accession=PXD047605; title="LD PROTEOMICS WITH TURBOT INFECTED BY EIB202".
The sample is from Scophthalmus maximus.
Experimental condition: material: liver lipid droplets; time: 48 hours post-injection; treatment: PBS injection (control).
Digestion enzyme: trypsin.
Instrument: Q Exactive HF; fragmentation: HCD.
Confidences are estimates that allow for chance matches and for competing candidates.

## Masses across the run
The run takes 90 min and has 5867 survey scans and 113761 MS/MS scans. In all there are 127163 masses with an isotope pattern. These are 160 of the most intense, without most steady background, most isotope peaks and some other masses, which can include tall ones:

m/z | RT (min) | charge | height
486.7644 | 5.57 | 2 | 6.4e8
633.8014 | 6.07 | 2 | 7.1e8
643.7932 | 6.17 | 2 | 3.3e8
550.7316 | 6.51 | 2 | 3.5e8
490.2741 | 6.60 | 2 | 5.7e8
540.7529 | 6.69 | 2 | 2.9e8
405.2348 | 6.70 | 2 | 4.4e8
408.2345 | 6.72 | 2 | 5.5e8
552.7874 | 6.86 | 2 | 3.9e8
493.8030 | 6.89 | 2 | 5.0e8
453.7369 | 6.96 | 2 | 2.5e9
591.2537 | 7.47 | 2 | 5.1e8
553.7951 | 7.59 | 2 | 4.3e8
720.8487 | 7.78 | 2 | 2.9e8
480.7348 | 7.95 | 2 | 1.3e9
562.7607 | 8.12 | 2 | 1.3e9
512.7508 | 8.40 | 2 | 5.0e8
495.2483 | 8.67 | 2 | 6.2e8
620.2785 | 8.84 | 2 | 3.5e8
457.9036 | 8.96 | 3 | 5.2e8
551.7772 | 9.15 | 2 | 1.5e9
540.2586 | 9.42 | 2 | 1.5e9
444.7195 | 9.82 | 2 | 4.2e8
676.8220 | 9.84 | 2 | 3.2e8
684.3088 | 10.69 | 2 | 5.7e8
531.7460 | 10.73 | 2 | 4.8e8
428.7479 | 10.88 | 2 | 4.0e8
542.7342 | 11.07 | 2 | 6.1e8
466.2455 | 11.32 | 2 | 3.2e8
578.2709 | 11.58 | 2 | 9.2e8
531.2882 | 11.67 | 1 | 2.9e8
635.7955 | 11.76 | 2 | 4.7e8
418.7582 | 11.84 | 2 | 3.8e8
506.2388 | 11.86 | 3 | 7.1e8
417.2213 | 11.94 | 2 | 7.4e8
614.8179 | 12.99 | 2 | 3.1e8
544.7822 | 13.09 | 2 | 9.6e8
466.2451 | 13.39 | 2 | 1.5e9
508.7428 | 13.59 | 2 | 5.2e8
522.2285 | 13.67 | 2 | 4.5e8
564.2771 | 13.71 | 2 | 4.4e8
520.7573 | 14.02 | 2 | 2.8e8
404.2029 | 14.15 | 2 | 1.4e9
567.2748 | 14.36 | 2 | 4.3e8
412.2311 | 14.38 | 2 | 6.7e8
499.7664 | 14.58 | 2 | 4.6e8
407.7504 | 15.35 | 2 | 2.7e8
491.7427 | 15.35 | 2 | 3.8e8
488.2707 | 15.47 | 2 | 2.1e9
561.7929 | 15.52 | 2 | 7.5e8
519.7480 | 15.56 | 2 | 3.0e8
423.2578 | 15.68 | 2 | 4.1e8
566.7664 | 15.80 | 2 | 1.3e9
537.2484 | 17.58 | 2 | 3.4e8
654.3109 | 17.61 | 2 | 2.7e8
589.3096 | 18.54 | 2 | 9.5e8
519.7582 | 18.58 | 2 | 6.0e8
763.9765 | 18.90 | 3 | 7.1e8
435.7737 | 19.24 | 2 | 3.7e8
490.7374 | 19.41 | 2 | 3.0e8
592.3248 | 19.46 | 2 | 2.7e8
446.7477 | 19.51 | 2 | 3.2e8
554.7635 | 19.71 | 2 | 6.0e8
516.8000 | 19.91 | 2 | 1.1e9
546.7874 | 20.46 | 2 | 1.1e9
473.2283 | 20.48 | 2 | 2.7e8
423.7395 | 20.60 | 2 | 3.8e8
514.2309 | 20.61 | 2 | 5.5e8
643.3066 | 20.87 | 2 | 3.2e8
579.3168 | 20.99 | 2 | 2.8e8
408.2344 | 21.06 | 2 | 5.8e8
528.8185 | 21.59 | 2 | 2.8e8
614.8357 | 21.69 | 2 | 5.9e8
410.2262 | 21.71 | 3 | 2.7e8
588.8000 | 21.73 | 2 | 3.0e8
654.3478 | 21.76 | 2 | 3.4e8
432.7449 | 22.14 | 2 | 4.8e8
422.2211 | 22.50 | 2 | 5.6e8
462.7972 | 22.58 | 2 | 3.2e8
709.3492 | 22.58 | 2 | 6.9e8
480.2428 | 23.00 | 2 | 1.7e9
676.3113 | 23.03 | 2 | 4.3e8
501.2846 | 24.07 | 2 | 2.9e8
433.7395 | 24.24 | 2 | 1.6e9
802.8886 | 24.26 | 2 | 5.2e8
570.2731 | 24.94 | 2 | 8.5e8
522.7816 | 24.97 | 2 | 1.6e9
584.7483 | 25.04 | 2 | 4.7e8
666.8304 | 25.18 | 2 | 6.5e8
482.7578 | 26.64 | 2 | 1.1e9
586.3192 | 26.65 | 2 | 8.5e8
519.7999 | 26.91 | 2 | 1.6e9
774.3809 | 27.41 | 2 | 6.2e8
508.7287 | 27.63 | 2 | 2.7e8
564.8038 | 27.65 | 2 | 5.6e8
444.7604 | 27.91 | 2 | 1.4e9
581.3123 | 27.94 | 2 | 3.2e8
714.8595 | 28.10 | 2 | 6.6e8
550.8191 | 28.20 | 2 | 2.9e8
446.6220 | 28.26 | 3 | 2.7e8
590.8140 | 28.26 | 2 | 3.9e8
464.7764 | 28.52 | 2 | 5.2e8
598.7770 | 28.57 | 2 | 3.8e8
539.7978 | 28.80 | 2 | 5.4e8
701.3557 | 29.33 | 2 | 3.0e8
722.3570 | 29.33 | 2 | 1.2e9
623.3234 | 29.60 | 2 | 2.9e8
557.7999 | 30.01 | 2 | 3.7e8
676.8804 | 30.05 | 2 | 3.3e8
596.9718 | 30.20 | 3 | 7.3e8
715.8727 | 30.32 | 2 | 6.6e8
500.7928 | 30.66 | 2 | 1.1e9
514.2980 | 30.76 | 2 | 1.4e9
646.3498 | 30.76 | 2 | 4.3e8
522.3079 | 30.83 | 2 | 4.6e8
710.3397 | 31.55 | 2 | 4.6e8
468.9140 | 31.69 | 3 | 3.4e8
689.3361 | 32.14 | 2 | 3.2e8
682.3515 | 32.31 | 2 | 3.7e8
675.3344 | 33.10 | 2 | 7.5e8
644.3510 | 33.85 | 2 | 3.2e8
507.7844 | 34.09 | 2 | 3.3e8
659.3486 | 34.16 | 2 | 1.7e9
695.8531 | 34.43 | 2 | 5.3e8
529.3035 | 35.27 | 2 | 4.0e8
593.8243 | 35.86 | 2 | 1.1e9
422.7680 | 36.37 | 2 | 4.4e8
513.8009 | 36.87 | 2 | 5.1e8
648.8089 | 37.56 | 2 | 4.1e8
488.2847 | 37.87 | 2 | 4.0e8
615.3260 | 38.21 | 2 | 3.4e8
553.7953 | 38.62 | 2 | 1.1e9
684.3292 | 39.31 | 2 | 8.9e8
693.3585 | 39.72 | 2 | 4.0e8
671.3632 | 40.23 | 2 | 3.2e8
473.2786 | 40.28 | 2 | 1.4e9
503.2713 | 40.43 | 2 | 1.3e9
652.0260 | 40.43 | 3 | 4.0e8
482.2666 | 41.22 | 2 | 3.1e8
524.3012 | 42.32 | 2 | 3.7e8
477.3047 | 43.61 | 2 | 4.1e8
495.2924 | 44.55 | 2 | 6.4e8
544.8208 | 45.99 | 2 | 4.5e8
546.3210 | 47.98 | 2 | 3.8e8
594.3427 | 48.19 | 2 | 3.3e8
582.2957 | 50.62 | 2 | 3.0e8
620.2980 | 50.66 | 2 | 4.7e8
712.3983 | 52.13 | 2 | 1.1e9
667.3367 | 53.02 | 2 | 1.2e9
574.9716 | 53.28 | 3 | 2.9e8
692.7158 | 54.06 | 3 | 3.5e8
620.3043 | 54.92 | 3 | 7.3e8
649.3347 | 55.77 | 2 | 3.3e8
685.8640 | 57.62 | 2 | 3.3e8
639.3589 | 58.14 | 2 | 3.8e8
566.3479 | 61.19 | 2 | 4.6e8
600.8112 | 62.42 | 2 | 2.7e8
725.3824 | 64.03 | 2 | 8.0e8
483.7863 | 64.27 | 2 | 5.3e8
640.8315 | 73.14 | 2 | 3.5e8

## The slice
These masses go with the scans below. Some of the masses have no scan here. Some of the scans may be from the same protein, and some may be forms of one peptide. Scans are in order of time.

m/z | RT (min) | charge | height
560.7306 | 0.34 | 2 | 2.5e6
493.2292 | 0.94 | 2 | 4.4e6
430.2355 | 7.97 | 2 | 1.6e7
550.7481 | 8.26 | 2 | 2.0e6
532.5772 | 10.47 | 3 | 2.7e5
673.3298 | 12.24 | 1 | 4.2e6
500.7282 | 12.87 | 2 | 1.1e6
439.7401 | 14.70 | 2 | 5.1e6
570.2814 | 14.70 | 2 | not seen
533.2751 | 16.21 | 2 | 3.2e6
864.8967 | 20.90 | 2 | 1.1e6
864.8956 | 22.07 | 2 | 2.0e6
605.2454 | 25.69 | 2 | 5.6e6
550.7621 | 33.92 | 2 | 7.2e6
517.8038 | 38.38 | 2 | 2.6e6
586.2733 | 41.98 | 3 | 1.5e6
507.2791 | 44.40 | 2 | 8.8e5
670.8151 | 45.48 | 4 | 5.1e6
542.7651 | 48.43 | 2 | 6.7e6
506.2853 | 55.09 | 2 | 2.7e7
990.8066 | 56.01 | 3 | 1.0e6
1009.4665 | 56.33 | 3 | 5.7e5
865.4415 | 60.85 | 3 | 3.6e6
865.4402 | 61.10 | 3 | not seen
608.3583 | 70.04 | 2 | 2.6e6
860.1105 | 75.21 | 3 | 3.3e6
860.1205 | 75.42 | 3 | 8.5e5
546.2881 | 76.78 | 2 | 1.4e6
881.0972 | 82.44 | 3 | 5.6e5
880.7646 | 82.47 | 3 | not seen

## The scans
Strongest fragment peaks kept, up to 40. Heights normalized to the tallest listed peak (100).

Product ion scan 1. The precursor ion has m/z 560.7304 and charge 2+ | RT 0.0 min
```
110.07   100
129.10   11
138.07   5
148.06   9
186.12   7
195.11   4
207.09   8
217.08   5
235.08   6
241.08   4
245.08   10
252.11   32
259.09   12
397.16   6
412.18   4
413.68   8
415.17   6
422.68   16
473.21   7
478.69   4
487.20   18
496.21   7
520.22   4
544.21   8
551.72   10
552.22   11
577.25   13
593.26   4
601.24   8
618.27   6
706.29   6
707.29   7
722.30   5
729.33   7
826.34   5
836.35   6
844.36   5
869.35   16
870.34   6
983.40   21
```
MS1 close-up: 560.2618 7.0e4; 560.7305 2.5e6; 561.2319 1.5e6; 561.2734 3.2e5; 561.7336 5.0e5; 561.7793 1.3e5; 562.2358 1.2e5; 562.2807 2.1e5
Ions assigned:
  148.06 y1 +E
  520.22 y4 +KDE
  577.25 y5 +G
  706.29 y6 +E
  869.35 y7 +Y
  983.40 y8 +N
  252.11 b2 +HN
  415.17 b3 +Y
  544.21 b4 +E
  601.24 b5 +G
  729.33 b6 +K
  844.36 b7 +D
  422.68 b7^2
  487.20 b8^2 +E
  259.09 y2-H2O
  235.08 b2-NH3
  397.16 b3-H2O
  826.34 b7-H2O
  413.68 b7-H2O^2
  478.69 b8-NH3^2
  551.72 precursor-H2O^2
  552.22 precursor-NH3^2
  186.12 int(GK)
  217.08 int(DE-CO)
  245.08 int(DE)
  110.07 H immonium
Ranked matches:
1. HNYEGKDEE	confident, 99%

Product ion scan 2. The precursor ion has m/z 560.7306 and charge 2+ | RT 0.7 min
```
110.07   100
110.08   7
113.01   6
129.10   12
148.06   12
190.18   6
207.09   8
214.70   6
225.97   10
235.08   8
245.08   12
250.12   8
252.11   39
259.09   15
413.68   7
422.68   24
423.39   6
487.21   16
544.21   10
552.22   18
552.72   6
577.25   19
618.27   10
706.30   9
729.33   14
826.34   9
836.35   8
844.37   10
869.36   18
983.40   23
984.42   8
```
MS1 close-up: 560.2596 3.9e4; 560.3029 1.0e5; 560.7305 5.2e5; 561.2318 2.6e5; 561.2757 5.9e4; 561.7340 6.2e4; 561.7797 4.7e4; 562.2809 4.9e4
Same precursor as scan 1. The peaks in common include scan 1's b7, b7^2, b8^2, y1, y5, y6, y7 and y8.
Ions assigned:
  148.06 y1 +E
  577.25 y5
  706.30 y6 +E
  869.36 y7 +Y
  983.40 y8 +N
  252.11 b2 +HN
  544.21 b4 +YE
  729.33 b6 +GK
  844.37 b7 +D
  422.68 b7^2
  487.21 b8^2 +E
  259.09 y2-H2O
  235.08 b2-NH3
  826.34 b7-H2O
  413.68 b7-H2O^2
  552.22 precursor-NH3^2
  245.08 int(DE)
  110.07 H immonium
Ranked matches:
1. HNYEGKDEE	confident, 99%

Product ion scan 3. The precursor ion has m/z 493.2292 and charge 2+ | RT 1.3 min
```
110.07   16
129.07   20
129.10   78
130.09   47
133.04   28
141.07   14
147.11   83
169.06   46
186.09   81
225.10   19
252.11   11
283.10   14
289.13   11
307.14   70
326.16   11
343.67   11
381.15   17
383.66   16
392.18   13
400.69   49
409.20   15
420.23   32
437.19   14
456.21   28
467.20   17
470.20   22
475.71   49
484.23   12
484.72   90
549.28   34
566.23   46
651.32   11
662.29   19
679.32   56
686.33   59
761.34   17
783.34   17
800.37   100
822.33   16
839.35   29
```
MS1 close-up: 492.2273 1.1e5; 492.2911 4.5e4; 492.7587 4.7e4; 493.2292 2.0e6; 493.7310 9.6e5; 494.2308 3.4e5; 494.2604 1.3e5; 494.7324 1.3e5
Ions assigned:
  147.11 y1 +K
  307.14 y2 +C(+57.02)
  420.23 y3 +L
  686.33 y5 +HE
  343.67 y5^2
  800.37 y6 +N
  400.69 y6^2
  186.09 b2 +GQ
  437.19 b4 +NH
  566.23 b5 +E
  679.32 b6 +L
  839.35 b7 +C(+57.02)
  129.10 y1-H2O
  130.09 y1-NH3
  289.13 y2-H2O
  783.34 y6-NH3
  392.18 y6-NH3^2
  456.21 y7-NH3^2
  169.06 b2-NH3
  283.10 b3-NH3
  662.29 b6-NH3
  822.33 b7-NH3
  409.20 a4
  651.32 a6
  484.23 precursor-H2O^2
  484.72 precursor-NH3^2
  252.11 int(NH)
  110.07 H immonium
  133.04 C(cam) immonium
Ranked matches:
1. GQNHELC(+57.02)K	confident, 99%

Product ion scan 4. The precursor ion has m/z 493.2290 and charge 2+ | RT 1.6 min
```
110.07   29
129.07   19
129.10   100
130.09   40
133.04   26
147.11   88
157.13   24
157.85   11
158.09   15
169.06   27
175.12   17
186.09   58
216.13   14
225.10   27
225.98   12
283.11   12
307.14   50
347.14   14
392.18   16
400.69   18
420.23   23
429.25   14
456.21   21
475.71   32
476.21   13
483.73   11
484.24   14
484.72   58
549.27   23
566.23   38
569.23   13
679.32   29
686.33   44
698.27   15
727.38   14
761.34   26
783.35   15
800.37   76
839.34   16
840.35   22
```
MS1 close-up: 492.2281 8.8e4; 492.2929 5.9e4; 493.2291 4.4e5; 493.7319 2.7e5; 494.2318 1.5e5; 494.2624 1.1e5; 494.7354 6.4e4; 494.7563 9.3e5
Same precursor as scan 3 and at about the same time. The peaks in common include scan 3's b6, b7, y1, y2, y3, y5, y6 and y6^2.
Ions assigned:
  147.11 y1 +K
  307.14 y2 +C(+57.02)
  420.23 y3 +L
  549.27 y4 +E
  686.33 y5 +H
  800.37 y6 +N
  400.69 y6^2
  186.09 b2 +GQ
  566.23 b5 +NHE
  679.32 b6 +L
  839.34 b7 +C(+57.02)
  129.10 y1-H2O
  130.09 y1-NH3
  783.35 y6-NH3
  392.18 y6-NH3^2
  456.21 y7-NH3^2
  169.06 b2-NH3
  283.11 b3-NH3
  158.09 a2
  484.72 precursor-NH3^2
  110.07 H immonium
  133.04 C(cam) immonium
Ranked matches:
1. GQNHELC(+57.02)K	confident, 99%

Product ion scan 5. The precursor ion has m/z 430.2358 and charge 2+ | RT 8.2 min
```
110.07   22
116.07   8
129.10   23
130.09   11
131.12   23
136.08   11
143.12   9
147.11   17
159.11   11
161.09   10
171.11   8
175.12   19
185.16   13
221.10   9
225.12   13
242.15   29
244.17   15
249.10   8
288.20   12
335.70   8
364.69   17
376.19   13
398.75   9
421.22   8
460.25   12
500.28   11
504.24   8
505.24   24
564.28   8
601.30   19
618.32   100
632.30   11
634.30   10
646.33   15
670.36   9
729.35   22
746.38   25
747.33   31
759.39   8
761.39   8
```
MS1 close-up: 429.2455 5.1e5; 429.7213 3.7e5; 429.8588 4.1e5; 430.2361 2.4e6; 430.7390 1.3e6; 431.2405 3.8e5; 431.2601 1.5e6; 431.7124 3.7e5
Ions assigned: none
Ranked matches: unassigned

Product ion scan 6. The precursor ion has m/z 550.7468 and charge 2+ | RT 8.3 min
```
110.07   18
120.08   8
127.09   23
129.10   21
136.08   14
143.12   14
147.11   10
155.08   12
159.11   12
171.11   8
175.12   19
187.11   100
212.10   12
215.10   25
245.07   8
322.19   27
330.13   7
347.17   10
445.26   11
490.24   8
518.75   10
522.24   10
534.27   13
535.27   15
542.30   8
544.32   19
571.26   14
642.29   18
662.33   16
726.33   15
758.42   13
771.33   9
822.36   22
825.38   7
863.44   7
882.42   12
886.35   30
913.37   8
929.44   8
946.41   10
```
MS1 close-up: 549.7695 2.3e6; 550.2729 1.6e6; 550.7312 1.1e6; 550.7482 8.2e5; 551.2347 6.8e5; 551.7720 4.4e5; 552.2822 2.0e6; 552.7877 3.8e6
Ions assigned:
  175.12 y1 +R
  726.33 y6
  946.41 y8 +GY
  522.24 y9^2 +P
  155.08 b2 +GP
  212.10 b3 +G
  662.33 y6-CH4SO
  882.42 y8-CH4SO
  490.24 y9-CH4SO^2
  127.09 a2
  518.75 precursor-CH4SO^2
  136.08 Y immonium
Ranked matches:
1. GPGYGM(+15.99)M(+15.99)SIR	confident, 99%
Probably co-isolated: DVDEAYM(+15.99)NK, charge 2, m/z 550.73; its peaks: y1 147.11, b2 215.10, b3 330.13, y4 571.26, y5 642.29, y6 771.33

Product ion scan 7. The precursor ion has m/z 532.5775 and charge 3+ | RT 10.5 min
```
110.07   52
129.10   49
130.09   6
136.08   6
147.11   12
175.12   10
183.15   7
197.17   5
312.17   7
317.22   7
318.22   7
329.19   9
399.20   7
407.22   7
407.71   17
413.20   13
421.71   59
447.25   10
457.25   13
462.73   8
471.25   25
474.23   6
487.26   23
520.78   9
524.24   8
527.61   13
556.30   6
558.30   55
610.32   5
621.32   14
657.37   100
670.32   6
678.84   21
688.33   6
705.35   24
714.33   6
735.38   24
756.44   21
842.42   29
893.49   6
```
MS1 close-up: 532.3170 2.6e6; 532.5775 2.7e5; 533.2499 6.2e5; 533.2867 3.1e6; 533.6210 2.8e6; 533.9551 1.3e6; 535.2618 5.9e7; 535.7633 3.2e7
Ions assigned: none
Ranked matches: not identified
Part of the spectrum fits: KLDYGQHVVAGTPGR, charge 3, m/z 533.29; its peaks: y1 175.12, y5 487.26, y6 558.30, y7 657.37, b6 705.35, y8 756.44, b7 842.42, y9 893.49

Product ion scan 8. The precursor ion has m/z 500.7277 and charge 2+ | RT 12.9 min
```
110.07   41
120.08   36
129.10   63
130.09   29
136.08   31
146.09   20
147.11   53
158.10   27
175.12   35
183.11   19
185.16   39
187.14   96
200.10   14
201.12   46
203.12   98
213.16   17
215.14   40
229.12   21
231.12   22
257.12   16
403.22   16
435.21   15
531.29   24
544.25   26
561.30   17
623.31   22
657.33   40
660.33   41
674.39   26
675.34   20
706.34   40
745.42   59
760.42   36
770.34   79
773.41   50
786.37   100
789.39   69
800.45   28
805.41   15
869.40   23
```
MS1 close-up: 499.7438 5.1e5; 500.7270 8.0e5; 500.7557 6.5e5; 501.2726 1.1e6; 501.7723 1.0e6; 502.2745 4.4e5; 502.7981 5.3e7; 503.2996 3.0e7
Ions assigned:
  147.11 y1 +K
  623.31 y5
  770.34 y6 +M(+15.99)
  869.40 y7 +V
  435.21 y7^2
  231.12 b2 +MV
  129.10 y1-H2O
  130.09 y1-NH3
  706.34 y6-CH4SO
  805.41 y7-CH4SO
  203.12 a2
  120.08 F immonium
Ranked matches:
1. MVM(+15.99)EAFEK	confident, 99%

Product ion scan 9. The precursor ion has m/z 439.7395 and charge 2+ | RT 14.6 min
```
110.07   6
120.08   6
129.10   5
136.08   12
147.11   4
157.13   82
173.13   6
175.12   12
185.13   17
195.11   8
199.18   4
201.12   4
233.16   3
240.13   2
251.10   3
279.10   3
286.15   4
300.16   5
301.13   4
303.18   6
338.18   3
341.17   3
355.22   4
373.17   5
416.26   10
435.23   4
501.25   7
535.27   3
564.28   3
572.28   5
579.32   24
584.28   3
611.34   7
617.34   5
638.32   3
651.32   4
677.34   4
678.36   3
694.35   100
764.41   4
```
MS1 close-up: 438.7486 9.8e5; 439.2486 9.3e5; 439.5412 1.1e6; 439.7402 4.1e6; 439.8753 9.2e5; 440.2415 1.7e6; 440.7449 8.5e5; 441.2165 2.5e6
Ions assigned:
  175.12 y1 +R
  303.18 y2 +Q
  416.26 y3 +I
  579.32 y4 +Y
  694.35 y5 +D
  185.13 b2 +AI
  300.16 b3 +D
  286.15 y2-NH3
  157.13 a2
  251.10 int(DY-CO)
  279.10 int(DY)
  136.08 Y immonium
Ranked matches:
1. AIDYIQR	confident, 99%

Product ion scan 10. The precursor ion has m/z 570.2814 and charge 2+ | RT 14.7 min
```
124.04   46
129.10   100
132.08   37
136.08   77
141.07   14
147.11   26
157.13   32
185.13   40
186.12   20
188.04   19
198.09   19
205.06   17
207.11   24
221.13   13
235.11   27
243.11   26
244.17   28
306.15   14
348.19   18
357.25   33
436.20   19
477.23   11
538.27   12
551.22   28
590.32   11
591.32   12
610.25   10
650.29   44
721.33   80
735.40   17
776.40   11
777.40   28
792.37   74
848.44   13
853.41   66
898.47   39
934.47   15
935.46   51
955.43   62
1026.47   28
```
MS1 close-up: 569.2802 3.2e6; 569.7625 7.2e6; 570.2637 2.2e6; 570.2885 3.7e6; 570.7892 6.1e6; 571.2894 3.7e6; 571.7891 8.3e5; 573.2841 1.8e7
Ions assigned:
  436.20 y3 +C(+57.02)TR
  551.22 y4 +D
  650.29 y5 +V
  721.33 y6 +A
  792.37 y7 +A
  955.43 y8 +Y
  1026.47 y9 +A
  185.13 b2 +IA
  348.19 b3 +Y
  157.13 a2
  306.15 int(AYA)
  136.08 Y immonium
Ranked matches:
1. IAYAAVDC(+57.02)TR	confident, 99%

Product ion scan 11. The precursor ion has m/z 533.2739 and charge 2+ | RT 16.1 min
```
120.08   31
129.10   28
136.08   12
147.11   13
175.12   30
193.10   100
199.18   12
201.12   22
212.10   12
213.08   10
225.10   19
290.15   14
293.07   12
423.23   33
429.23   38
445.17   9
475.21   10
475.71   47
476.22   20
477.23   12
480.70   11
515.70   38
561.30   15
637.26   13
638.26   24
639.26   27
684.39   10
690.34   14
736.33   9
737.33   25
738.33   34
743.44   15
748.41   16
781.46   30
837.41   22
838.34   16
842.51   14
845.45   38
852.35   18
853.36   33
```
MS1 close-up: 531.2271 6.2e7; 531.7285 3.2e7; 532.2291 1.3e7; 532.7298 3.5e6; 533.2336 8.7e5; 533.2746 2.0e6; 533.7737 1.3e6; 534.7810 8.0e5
Ions assigned:
  147.11 y1 +K
  748.41 y7
  845.45 y8 +P
  423.23 y8^2
  129.10 y1-H2O
  781.46 y8-CH4SO
  193.10 a1
  290.15 a2
  136.08 Y immonium
Ranked matches:
1. (+57.02)-YPM(+15.99)AVGLNK	doubtful, 35%

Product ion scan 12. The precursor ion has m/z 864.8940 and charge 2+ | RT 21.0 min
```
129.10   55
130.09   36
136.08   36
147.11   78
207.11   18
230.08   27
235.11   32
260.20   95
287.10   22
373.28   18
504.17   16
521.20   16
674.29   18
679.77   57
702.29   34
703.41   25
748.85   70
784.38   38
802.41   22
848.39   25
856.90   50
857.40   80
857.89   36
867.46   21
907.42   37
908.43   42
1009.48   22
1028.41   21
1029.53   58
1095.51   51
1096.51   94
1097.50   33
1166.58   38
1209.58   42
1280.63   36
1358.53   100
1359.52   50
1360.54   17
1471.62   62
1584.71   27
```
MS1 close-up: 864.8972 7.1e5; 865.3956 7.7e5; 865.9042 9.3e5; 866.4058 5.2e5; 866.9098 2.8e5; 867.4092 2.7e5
Ions assigned:
  907.42 y7
  1095.51 y9 +ST
  230.08 b2 +NN(+0.98)
  287.10 b3 +G
  521.20 b5 +YA
  504.17 b5-NH3
  136.08 Y immonium
  908.43 y7 isotope
Ranked matches:
1. NN(+0.98)GYAISTPTNEQYR	leaning, 75%
2. N(+0.98)NGYAISTPTNEQYR	doubtful, 10%

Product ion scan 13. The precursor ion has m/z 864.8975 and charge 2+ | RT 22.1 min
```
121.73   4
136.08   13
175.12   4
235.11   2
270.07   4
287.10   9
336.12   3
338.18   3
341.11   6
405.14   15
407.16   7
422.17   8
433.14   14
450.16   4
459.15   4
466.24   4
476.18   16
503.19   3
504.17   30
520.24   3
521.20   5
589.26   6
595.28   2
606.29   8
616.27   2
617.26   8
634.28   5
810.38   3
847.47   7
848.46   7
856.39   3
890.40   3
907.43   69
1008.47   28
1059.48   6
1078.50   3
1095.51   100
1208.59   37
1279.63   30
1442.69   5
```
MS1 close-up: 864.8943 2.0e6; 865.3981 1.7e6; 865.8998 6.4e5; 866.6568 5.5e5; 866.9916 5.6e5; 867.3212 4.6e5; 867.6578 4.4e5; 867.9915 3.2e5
Ions assigned:
  175.12 y1 +R
  338.18 y2 +Y
  466.24 y3 +Q
  595.28 y4 +E
  907.43 y7 +PTN
  1008.47 y8 +T
  1095.51 y9 +S
  1208.59 y10 +I
  1279.63 y11 +A
  1442.69 y12 +Y
  287.10 b3 +NN(+0.98)G
  450.16 b4 +Y
  521.20 b5 +A
  634.28 b6 +I
  890.40 y7-NH3
  270.07 b3-NH3
  433.14 b4-NH3
  503.19 b5-H2O
  504.17 b5-NH3
  616.27 b6-H2O
  617.26 b6-NH3
  422.17 a4
  606.29 a6
  856.39 precursor-NH3^2
  235.11 int(YA)
  336.12 int(N(+0.98)GY)
  407.16 int(N(+0.98)GYA)
  136.08 Y immonium
Ranked matches:
1. NN(+0.98)GYAISTPTNEQYR	confident, 98%

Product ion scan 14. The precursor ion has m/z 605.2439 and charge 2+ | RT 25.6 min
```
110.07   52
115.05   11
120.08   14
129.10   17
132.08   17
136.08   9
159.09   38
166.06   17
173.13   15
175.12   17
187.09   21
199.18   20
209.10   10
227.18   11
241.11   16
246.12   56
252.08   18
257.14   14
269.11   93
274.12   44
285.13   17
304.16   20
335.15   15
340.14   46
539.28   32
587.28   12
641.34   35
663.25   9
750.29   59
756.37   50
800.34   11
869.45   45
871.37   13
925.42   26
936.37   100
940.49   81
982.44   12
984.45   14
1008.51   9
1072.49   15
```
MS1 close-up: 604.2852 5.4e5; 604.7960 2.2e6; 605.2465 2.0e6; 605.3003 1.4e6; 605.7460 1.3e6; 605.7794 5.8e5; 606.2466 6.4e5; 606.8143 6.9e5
Ions assigned:
  175.12 y1 +R
  304.16 y2 +E
  663.25 y5 +EDD
  750.29 y6 +S
  936.37 y7 +W
  274.12 b2 +SW
  246.12 a2
  159.09 W immonium
Ranked matches:
1. SWWSEDDER	confident, 99%

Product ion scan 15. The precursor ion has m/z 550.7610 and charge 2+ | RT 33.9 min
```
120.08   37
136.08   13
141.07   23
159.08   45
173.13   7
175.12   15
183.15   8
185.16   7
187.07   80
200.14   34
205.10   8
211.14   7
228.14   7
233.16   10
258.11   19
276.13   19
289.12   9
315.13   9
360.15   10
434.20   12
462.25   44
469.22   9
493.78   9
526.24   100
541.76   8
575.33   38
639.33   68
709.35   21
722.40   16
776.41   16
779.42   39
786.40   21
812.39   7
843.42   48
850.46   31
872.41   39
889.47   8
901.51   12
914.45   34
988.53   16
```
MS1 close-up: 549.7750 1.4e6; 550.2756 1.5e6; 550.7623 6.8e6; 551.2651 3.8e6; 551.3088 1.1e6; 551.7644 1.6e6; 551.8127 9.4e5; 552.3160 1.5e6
Ions assigned:
  175.12 y1 +R
  469.22 y3 +FM(+15.99)
  526.24 y4 +G
  639.33 y5 +I
  786.40 y6 +F
  843.42 y7 +G
  914.45 y8 +A
  187.07 b2 +GE
  258.11 b3 +A
  315.13 b4 +G
  575.33 y5-CH4SO
  722.40 y6-CH4SO
  779.42 y7-CH4SO
  850.46 y8-CH4SO
  159.08 a2
  541.76 precursor-H2O^2
  205.10 int(GF)
  276.13 int(AGF)
  120.08 F immonium
Ranked matches:
1. GEAGFIGFM(+15.99)R	confident, 99%

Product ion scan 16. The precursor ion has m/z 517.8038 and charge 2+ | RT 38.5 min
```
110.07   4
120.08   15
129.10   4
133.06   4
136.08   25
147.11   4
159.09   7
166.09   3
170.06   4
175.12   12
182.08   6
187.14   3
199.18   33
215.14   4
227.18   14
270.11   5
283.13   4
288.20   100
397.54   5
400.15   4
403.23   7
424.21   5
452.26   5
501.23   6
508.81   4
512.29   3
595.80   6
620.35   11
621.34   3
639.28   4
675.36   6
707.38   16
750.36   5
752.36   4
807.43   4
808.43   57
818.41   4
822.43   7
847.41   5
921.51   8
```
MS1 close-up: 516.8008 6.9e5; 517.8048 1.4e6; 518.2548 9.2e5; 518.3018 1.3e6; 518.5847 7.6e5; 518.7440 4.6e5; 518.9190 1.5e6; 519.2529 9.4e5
Ions assigned:
  175.12 y1 +R
  620.35 y5
  707.38 y6 +S
  808.43 y7 +T
  921.51 y8 +L
  227.18 b2 +LL
  452.26 y8-H2O^2
  199.18 a2
  187.14 int(LT-CO)
  215.14 int(LT)
  120.08 F immonium
Ranked matches:
1. LLTSGFLQR	confident, 99%

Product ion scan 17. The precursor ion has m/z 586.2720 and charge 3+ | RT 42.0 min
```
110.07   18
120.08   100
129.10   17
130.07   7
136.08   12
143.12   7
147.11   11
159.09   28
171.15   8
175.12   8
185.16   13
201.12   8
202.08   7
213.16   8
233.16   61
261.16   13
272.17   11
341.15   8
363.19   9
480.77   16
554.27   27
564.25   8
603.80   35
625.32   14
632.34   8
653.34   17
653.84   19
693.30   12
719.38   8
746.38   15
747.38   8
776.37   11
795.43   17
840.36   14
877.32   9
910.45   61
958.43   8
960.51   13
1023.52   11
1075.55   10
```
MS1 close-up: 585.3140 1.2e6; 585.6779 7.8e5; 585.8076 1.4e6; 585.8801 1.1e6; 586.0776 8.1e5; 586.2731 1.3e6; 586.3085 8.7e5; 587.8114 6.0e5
Ions assigned:
  175.12 y1 +R
  564.25 y4 +QM(+15.99)N
  693.30 y5 +E
  840.36 y6 +F
  261.16 b2 +LF
  776.37 y6-CH4SO
  233.16 a2
  120.08 F immonium
Ranked matches:
1. LFDQGGDAIFEQM(+15.99)NR	fairly confident, 90%

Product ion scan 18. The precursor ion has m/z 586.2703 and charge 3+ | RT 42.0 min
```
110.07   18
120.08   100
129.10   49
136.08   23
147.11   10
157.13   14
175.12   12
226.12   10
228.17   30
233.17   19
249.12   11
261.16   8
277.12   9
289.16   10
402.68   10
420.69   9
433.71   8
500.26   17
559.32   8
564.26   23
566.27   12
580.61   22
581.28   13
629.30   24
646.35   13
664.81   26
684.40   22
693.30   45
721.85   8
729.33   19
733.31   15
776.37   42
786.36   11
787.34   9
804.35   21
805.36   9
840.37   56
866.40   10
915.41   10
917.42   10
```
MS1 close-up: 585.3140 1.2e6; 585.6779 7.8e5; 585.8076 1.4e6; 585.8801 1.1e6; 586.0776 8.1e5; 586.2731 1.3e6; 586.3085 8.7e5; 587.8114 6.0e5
The same precursor as scan 17 and at about the same time. The peaks in common include scan 17's b2, y1, y4, y5 and y6.
Ions assigned:
  175.12 y1 +R
  289.16 y2 +N
  564.26 y4 +QM(+15.99)
  693.30 y5 +E
  840.37 y6 +F
  420.69 y6^2
  261.16 b2 +LF
  733.31 b7
  804.35 b8 +A
  917.42 b9 +I
  500.26 y4-CH4SO
  629.30 y5-CH4SO
  776.37 y6-CH4SO
  233.17 a2
  249.12 int(FE-CO)
  277.12 int(FE)
  120.08 F immonium
Ranked matches:
1. LFDQGGDAIFEQM(+15.99)NR	confident, 99%

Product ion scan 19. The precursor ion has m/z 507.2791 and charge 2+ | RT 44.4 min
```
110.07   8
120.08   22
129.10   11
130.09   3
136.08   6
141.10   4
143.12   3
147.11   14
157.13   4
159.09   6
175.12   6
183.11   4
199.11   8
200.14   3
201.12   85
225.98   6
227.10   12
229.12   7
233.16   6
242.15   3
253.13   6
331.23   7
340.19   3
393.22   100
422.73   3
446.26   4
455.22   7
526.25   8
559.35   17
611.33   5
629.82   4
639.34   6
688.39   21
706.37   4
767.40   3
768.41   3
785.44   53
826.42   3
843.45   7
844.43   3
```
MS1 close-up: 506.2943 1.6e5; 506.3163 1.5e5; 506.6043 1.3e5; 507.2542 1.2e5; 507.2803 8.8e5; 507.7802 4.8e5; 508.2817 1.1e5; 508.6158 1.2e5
Ions assigned:
  147.11 y1 +K
  331.23 y3 +AL
  446.26 y4 +D
  559.35 y5 +I
  688.39 y6 +E
  785.44 y7 +P
  393.22 y7^2
  229.12 b2 +DI
  455.22 b4 +PE
  129.10 y1-H2O
  130.09 y1-NH3
  768.41 y7-NH3
  201.12 a2
  199.11 int(PE-CO)
  227.10 int(PE)
  340.19 int(IPE)
  526.25 int(PEIDA)
  639.34 int(PEIDAL)
Ranked matches:
1. DIPEIDALK	confident, 99%

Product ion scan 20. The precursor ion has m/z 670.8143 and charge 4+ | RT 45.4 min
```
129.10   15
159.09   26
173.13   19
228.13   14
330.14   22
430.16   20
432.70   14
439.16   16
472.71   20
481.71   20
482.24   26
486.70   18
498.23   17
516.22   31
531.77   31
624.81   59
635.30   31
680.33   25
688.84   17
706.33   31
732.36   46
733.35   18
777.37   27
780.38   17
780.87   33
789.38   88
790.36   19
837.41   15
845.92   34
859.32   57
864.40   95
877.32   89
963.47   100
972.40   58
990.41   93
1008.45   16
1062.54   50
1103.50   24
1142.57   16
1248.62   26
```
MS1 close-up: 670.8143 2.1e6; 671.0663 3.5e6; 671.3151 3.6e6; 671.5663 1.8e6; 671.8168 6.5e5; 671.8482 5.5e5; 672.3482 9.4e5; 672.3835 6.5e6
Ions assigned: none
Ranked matches: unassigned

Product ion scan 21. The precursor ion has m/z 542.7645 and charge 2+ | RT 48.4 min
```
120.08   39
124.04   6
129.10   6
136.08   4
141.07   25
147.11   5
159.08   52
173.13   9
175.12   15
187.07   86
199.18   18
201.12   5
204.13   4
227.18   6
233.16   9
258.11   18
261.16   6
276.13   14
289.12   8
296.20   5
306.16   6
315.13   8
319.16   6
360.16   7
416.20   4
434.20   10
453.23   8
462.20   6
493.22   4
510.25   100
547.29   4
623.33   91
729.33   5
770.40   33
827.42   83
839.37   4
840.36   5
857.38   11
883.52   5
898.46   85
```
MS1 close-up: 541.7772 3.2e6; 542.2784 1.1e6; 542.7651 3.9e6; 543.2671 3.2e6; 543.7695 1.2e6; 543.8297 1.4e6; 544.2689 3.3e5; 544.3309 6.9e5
Against scan 15, the neutral mass is about 15.99 Da lighter. The peaks in common include that scan's b2, b3, b4 and y1. Shifted by that mass: that scan's y3 to 453.23, y4 to 510.25, y5 to 623.33, y6 to 770.40, y7 to 827.42.
Ions assigned:
  175.12 y1 +R
  306.16 y2 +M
  453.23 y3 +F
  510.25 y4 +G
  623.33 y5 +I
  770.40 y6 +F
  827.42 y7 +G
  898.46 y8 +A
  187.07 b2 +GE
  258.11 b3 +A
  315.13 b4 +G
  462.20 b5 +F
  493.22 y4-NH3
  159.08 a2
  434.20 a5
  233.16 int(FI-CO)
  261.16 int(FI)
  276.13 int(AGF)
  120.08 F immonium
Ranked matches:
1. GEAGFIGFMR	confident, 99%

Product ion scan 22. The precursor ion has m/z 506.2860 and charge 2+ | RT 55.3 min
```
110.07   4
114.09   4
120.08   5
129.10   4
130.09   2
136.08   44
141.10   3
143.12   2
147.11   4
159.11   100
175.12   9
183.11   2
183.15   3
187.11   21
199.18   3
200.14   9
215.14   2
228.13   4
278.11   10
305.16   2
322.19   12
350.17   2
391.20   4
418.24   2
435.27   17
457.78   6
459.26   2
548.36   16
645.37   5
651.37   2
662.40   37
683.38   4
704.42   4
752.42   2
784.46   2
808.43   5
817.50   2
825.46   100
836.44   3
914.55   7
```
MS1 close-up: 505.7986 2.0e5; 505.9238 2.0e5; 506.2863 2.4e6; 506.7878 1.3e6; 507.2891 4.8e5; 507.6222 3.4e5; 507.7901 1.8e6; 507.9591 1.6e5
Ions assigned:
  175.12 y1 +R
  322.19 y2 +F
  435.27 y3 +L
  548.36 y4 +L
  662.40 y5 +N
  825.46 y6 +Y
  187.11 b2 +SV
  350.17 b3 +Y
  305.16 y2-NH3
  418.24 y3-NH3
  645.37 y5-NH3
  808.43 y6-NH3
  159.11 a2
  200.14 int(NL-CO)
  228.13 int(NL)
  278.11 int(YN)
  391.20 int(YNL)
  120.08 F immonium
  136.08 Y immonium
Ranked matches:
1. SVYNLLFR	confident, 99%

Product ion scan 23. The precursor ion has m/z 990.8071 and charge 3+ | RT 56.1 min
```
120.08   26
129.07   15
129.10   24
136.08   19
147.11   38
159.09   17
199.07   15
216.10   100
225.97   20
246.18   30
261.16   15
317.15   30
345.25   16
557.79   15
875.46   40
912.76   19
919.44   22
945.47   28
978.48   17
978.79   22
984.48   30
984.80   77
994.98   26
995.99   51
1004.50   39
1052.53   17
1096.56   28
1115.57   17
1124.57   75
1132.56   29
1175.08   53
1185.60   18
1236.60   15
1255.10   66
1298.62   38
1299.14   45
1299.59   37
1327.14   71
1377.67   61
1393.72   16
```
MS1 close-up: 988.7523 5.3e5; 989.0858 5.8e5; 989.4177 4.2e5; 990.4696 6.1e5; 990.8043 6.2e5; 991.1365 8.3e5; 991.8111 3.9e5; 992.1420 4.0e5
Ions assigned:
  147.11 y1 +K
  246.18 y2 +V
  345.25 y3 +V
  875.46 y8
  1004.50 y9 +E
  1132.56 y10 +Q
  945.47 y16^2
  995.99 y17^2 +T
  1052.53 y18^2 +L
  1124.57 y20^2 +GS
  1175.08 y21^2 +T
  1255.10 y22^2 +C(+57.02)
  1298.62 y23^2 +S
  1327.14 y24^2 +G
  1377.67 y25^2 +T
  216.10 b2 +TN
  317.15 b3 +T
  919.44 b17^2
  129.10 y1-H2O
  557.79 y10-H2O^2
  1115.57 y20-H2O^2
  199.07 b2-NH3
  984.48 precursor-H2O^3
  984.80 precursor-NH3^3
  261.16 int(LF)
  120.08 F immonium
Ranked matches:
1. TNTGSC(+57.02)TGSLTRPEDLFQEGC(+57.02)EALVVK via the M+1 peak	confident, 99%

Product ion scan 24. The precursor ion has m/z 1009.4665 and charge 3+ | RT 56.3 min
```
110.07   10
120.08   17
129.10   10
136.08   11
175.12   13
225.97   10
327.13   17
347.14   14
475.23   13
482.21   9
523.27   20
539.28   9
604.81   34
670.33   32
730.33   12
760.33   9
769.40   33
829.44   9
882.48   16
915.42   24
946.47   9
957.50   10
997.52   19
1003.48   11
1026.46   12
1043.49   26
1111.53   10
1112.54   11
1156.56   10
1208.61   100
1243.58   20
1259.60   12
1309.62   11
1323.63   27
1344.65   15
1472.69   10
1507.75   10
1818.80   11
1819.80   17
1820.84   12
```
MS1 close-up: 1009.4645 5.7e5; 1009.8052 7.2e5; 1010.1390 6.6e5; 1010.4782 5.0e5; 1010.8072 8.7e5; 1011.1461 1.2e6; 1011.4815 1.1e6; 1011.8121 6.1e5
Ions assigned:
  175.12 y1 +R
  523.27 y4 +GQY
  670.33 y5 +F
  769.40 y6 +V
  882.48 y7 +I
  997.52 y8 +D
  1208.61 y10 +PN
  604.81 y10^2
  1323.63 y11 +D
  1507.75 y13 +AL
  347.14 b3 +MTN
  760.33 b15^2
  1818.80 b18 +ALD
  1243.58 b24-H2O^2
  1003.48 precursor-H2O^3
  327.13 int(DPN)
  110.07 H immonium
  120.08 F immonium
  136.08 Y immonium
  1819.80 b18 isotope
Ranked matches:
1. MTNYGEEGTHIGSAAALDPNDIVFGQYR	fairly confident, 90%

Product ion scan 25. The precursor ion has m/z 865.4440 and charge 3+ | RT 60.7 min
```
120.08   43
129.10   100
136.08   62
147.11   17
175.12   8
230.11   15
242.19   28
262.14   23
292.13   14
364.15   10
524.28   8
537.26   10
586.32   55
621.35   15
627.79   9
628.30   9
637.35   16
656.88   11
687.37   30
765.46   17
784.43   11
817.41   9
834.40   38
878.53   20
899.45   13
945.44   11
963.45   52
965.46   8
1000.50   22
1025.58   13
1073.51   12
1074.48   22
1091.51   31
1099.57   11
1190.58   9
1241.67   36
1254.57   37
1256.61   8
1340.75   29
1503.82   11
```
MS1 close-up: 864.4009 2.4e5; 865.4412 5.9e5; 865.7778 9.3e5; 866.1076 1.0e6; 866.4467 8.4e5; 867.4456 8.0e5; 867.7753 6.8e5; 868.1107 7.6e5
Ions assigned:
  147.11 y1 +K
  262.14 y2 +D
  586.32 y5 +PNL
  687.37 y6 +T
  834.40 y7 +M(+15.99)
  963.45 y8 +E
  1091.51 y9 +Q
  1254.57 y10 +Y
  627.79 y10^2
  242.19 b2 +LK
  765.46 b7
  878.53 b8 +L
  1241.67 b11 +FTD
  621.35 b11^2
  1340.75 b12 +V
  1503.82 b13 +Y
  129.10 y1-H2O
  899.45 y8-CH4SO
  945.44 y8-H2O
  1073.51 y9-H2O
  1074.48 y9-NH3
  537.26 y9-H2O^2
  1190.58 y10-CH4SO
  292.13 int(YQ)
  364.15 int(FTD)
  637.35 int(PSPELL)
  120.08 F immonium
  136.08 Y immonium
Ranked matches:
1. LKPSPELLFTDVYQEM(+15.99)TPNLDK	confident, 99%

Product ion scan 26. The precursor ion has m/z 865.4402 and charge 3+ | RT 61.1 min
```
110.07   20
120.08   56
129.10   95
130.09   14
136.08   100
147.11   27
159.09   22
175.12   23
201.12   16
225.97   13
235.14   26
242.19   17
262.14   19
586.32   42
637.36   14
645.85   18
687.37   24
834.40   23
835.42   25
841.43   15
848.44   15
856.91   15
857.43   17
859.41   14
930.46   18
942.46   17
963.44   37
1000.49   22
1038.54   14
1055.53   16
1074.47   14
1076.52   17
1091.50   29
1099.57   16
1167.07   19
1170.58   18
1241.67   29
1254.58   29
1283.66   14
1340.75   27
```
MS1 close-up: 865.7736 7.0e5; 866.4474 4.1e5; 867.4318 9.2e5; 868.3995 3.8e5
The same precursor as scan 25 and at about the same time. Shared peaks include scan 25's y1, y2, y5, y6, y7, y8, y9 and y10.
Ions assigned:
  147.11 y1 +K
  262.14 y2 +D
  586.32 y5 +PNL
  687.37 y6 +T
  834.40 y7 +M(+15.99)
  963.44 y8 +E
  1091.50 y9 +Q
  1254.58 y10 +Y
  242.19 b2 +LK
  1241.67 b11
  1340.75 b12 +V
  1167.07 b20^2
  129.10 y1-H2O
  130.09 y1-NH3
  1074.47 y9-NH3
  1076.52 y18-NH3^2
  637.36 int(PSPELL)
  120.08 F immonium
  136.08 Y immonium
Ranked matches:
1. LKPSPELLFTDVYQEM(+15.99)TPNLDK	fairly confident, 90%

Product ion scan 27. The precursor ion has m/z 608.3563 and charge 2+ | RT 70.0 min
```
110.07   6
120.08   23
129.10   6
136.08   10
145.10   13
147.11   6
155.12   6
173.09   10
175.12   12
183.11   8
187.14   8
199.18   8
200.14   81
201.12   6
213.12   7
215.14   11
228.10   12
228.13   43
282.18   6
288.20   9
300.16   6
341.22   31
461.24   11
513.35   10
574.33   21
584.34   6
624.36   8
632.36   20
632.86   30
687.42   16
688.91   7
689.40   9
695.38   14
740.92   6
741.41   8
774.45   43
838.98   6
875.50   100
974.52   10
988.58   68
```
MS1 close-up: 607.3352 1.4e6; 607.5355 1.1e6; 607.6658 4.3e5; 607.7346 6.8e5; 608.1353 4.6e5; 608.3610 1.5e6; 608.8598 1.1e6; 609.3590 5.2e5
Ions assigned:
  175.12 y1 +R
  461.24 y4 +QAS
  574.33 y5 +L
  687.42 y6 +L
  774.45 y7 +S
  875.50 y8 +T
  988.58 y9 +L
  228.13 b2 +NL
  341.22 b3 +L
  200.14 a2
  183.11 int(SL-H2O)
  187.14 int(LT-CO)
  201.12 int(SL)
  215.14 int(LT)
Ranked matches:
1. NLLTSLLQASR	confident, 99%

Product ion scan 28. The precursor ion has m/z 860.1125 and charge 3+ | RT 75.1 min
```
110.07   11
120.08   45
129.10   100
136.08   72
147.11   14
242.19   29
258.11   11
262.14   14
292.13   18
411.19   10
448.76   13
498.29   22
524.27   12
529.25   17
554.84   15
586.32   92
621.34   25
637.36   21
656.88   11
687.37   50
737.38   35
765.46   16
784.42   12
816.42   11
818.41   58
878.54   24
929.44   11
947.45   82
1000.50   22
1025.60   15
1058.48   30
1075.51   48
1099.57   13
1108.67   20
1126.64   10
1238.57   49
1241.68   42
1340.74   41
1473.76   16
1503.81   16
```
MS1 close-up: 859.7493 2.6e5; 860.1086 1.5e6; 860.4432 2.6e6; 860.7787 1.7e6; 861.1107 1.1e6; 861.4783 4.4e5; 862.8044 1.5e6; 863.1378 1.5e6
Against scan 26, this peptide measures about 15.98 Da lighter. Recurring here: scan 26's b2, b11, b12, y1, y2, y5 and y6. Shifted by that mass: scan 26's y7 to 818.41, y8 to 947.45, y9 to 1075.51, y10 to 1238.57.
Ions assigned:
  147.11 y1 +K
  262.14 y2 +D
  586.32 y5 +PNL
  687.37 y6 +T
  818.41 y7 +M
  947.45 y8 +E
  1075.51 y9 +Q
  1238.57 y10 +Y
  242.19 b2 +LK
  765.46 b7
  878.54 b8 +L
  1025.60 b9 +F
  1126.64 b10 +T
  1241.68 b11 +D
  621.34 b11^2
  1340.74 b12 +V
  1503.81 b13 +Y
  129.10 y1-H2O
  929.44 y8-H2O
  1058.48 y9-NH3
  529.25 y9-H2O^2
  258.11 int(QE)
  292.13 int(YQ)
  411.19 int(PSPE)
  524.27 int(PSPEL)
  637.36 int(PSPELL)
  120.08 F immonium
  136.08 Y immonium
Ranked matches:
1. LKPSPELLFTDVYQEMTPNLDK	confident, 99%

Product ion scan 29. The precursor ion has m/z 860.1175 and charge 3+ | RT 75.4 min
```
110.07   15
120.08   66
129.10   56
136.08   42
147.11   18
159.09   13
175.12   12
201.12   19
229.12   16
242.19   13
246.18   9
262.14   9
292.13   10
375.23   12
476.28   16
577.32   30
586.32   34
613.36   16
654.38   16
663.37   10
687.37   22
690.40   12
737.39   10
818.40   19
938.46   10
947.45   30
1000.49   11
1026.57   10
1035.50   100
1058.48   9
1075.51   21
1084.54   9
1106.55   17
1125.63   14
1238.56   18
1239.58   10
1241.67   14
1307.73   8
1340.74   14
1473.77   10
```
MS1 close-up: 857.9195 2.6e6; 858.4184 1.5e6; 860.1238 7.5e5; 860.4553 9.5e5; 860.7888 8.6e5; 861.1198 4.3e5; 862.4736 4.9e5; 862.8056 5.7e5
Same precursor as scan 28 and at about the same time. The peaks in common include that scan's y1, y2, y5, y6, y7, y8, y9 and y10.
Ions assigned:
  147.11 y1 +K
  262.14 y2 +D
  375.23 y3 +L
  586.32 y5 +PN
  687.37 y6 +T
  818.40 y7 +M
  947.45 y8 +E
  1075.51 y9 +Q
  1238.56 y10 +Y
  242.19 b2 +LK
  1241.67 b11
  1340.74 b12 +V
  129.10 y1-H2O
  1058.48 y9-NH3
  201.12 int(LD-CO)
  229.12 int(LD)
  292.13 int(YQ)
  120.08 F immonium
  136.08 Y immonium
Ranked matches:
1. LKPSPELLFTDVYQEMTPNLDK	fairly confident, 90%

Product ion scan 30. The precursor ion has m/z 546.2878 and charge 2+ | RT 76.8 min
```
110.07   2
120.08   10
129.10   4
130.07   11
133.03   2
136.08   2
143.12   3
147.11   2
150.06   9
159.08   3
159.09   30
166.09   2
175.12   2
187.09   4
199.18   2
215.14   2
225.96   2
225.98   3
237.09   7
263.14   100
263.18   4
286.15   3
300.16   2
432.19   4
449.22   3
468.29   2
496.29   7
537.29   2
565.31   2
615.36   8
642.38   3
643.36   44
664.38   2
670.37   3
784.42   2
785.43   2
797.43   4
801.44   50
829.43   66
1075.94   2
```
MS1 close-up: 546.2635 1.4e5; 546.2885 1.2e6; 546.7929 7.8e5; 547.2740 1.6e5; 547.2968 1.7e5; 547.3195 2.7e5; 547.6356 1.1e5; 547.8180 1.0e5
Ions assigned: none
Ranked matches: unidentified

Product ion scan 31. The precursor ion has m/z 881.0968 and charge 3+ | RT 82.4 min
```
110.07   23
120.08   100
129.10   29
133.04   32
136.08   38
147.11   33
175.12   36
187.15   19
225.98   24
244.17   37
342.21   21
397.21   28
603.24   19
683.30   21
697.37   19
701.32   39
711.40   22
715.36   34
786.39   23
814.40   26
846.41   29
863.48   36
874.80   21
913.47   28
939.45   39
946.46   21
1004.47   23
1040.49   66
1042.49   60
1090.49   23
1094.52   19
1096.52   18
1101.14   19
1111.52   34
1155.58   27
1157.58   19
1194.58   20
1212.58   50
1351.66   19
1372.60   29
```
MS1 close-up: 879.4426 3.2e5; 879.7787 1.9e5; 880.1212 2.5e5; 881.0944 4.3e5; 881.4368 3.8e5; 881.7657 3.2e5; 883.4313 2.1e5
Ions assigned:
  147.11 y1 +K
  397.21 y3 +SY
  939.45 y8
  1040.49 y9 +T
  1111.52 y10 +A
  1212.58 y11 +T
  1372.60 y12 +C(+57.02)
  701.32 b8
  814.40 b9 +L
  913.47 b10 +V
  1042.49 b11 +E
  1155.58 b12 +I
  129.10 y1-H2O
  1094.52 y10-NH3
  1194.58 y11-H2O
  683.30 b8-H2O
  786.39 a9
  133.04 C(cam) immonium
  136.08 Y immonium
Ranked matches:
1. GAGTDEAVLVEILC(+57.02)TATNEDIASYK via the M+1 peak	confident, 99%

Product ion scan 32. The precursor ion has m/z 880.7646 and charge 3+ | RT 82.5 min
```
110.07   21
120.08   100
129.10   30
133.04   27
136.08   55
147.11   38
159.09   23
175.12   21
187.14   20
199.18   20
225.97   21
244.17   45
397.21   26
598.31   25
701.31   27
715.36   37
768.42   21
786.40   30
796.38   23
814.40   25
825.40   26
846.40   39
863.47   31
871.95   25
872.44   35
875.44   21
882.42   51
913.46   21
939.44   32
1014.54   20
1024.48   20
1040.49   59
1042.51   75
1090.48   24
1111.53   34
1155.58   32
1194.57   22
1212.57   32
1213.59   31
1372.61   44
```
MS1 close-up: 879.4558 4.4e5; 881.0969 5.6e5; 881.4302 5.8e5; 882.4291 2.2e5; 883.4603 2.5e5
Ions assigned:
  147.11 y1 +K
  397.21 y3 +SY
  825.40 y7
  939.44 y8 +N
  1040.49 y9 +T
  1111.53 y10 +A
  1212.57 y11 +T
  1372.61 y12 +C(+57.02)
  701.31 b8
  814.40 b9 +L
  913.46 b10 +V
  1042.51 b11 +E
  1155.58 b12 +I
  129.10 y1-H2O
  1194.57 y11-H2O
  796.38 b9-H2O
  1024.48 b11-H2O
  786.40 a9
  133.04 C(cam) immonium
  136.08 Y immonium
Ranked matches:
1. GAGTDEAVLVEILC(+57.02)TATNEDIASYK	confident, 99%

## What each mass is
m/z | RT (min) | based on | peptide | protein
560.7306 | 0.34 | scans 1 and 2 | HNYEGKDEE | UQCR10
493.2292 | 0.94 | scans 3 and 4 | GQNHELC(+57.02)K | PDIA5
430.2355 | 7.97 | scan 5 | unlabelled | -
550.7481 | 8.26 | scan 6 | GPGYGM(+15.99)M(+15.99)SIR | 2-oxoisovalerate dehydrogenase subunit alpha (A0A6A4SCH4)
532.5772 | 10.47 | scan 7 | unlabelled | -
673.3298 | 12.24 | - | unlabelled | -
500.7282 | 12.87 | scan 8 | MVM(+15.99)EAFEK | 2-oxoisovalerate dehydrogenase subunit alpha (A0A6A4SCH4)
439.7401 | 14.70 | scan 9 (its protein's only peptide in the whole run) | AIDYIQR | Tetraspanin (A0A8K1UL37) (rests on one peptide)
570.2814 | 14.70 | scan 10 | IAYAAVDC(+57.02)TR | PDIA5
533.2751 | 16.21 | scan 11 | (+57.02)-YPM(+15.99)AVGLNK (only a guess) | 60S ribosomal protein L36 (A0A6A4RQK5), if the peptide is right
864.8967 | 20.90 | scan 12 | NN(+0.98)GYAISTPTNEQYR (site uncertain) | 2-oxoisovalerate dehydrogenase subunit alpha (A0A6A4SCH4)
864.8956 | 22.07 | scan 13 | NN(+0.98)GYAISTPTNEQYR | 2-oxoisovalerate dehydrogenase subunit alpha (A0A6A4SCH4)
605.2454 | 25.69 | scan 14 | SWWSEDDER | 2-oxoisovalerate dehydrogenase subunit alpha (A0A6A4SCH4)
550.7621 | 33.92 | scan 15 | GEAGFIGFM(+15.99)R | PDIA5
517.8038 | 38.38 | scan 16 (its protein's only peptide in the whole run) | LLTSGFLQR | Ubiquitin thioesterase (A0A2U9BA32) (rests on one peptide)
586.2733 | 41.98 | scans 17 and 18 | LFDQGGDAIFEQM(+15.99)NR | UQCR10
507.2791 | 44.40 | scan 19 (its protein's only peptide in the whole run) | DIPEIDALK | Putative 6-mannosyl-glycoprotein 2-beta-N-acetylglucosaminyltransferase (A0A2U9CT86) (rests on one peptide)
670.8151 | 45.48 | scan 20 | unlabelled | -
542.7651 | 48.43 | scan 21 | GEAGFIGFMR | PDIA5
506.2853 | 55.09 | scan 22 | SVYNLLFR | UQCR10
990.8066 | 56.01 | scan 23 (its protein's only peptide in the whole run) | TNTGSC(+57.02)TGSLTRPEDLFQEGC(+57.02)EALVVK via the M+1 peak | Tetraspanin (A0A8K1UL37) (rests on one peptide)
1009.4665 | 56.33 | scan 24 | MTNYGEEGTHIGSAAALDPNDIVFGQYR | 2-oxoisovalerate dehydrogenase subunit alpha (A0A6A4SCH4)
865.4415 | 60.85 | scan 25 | LKPSPELLFTDVYQEM(+15.99)TPNLDK | 2-oxoisovalerate dehydrogenase subunit alpha (A0A6A4SCH4)
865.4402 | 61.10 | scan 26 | LKPSPELLFTDVYQEM(+15.99)TPNLDK | 2-oxoisovalerate dehydrogenase subunit alpha (A0A6A4SCH4)
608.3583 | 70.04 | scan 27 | NLLTSLLQASR | Annexin (A0A6A4TSF4)
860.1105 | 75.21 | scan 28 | LKPSPELLFTDVYQEMTPNLDK | 2-oxoisovalerate dehydrogenase subunit alpha (A0A6A4SCH4)
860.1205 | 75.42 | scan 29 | LKPSPELLFTDVYQEMTPNLDK | 2-oxoisovalerate dehydrogenase subunit alpha (A0A6A4SCH4)
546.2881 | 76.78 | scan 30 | unlabelled | -
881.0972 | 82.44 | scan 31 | GAGTDEAVLVEILC(+57.02)TATNEDIASYK via the M+1 peak | Annexin (A0A6A4TSF4)
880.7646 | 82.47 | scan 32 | GAGTDEAVLVEILC(+57.02)TATNEDIASYK | Annexin (A0A6A4TSF4)

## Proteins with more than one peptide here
- Scans 1, 2, 17, 18 and 22: 3 peptides of Complex III subunit 9 (UQCR10, A0A2U9CF87). These scans cover residues 6-13, 32-46 and 55-63 of its 63 residues.
- Scans 3, 4, 10, 15 and 21: 3 peptides of Protein disulfide-isomerase A5 (PDIA5, A0A8D3BN97). These scans cover residues 548-565 and 592-601 of its 618 residues.
- Scans 6, 8, 12, 13, 14, 24, 25, 26, 28 and 29: 6 peptides of 2-oxoisovalerate dehydrogenase subunit alpha (F2P81_016896, A0A6A4SCH4). These scans cover residues 151-178, 285-299, 307-316, 391-399, 408-415 and 420-441 of its 464 residues.
- Scans 9 and 23: 2 peptides of Tetraspanin (A0A8K1UL37). These scans cover residues 137-143 and 177-203 of its 253 residues.
- Scans 27, 31 and 32: 2 peptides of Annexin (F2P81_000921, A0A6A4TSF4). These scans cover residues 190-214 and 239-249 of its 405 residues.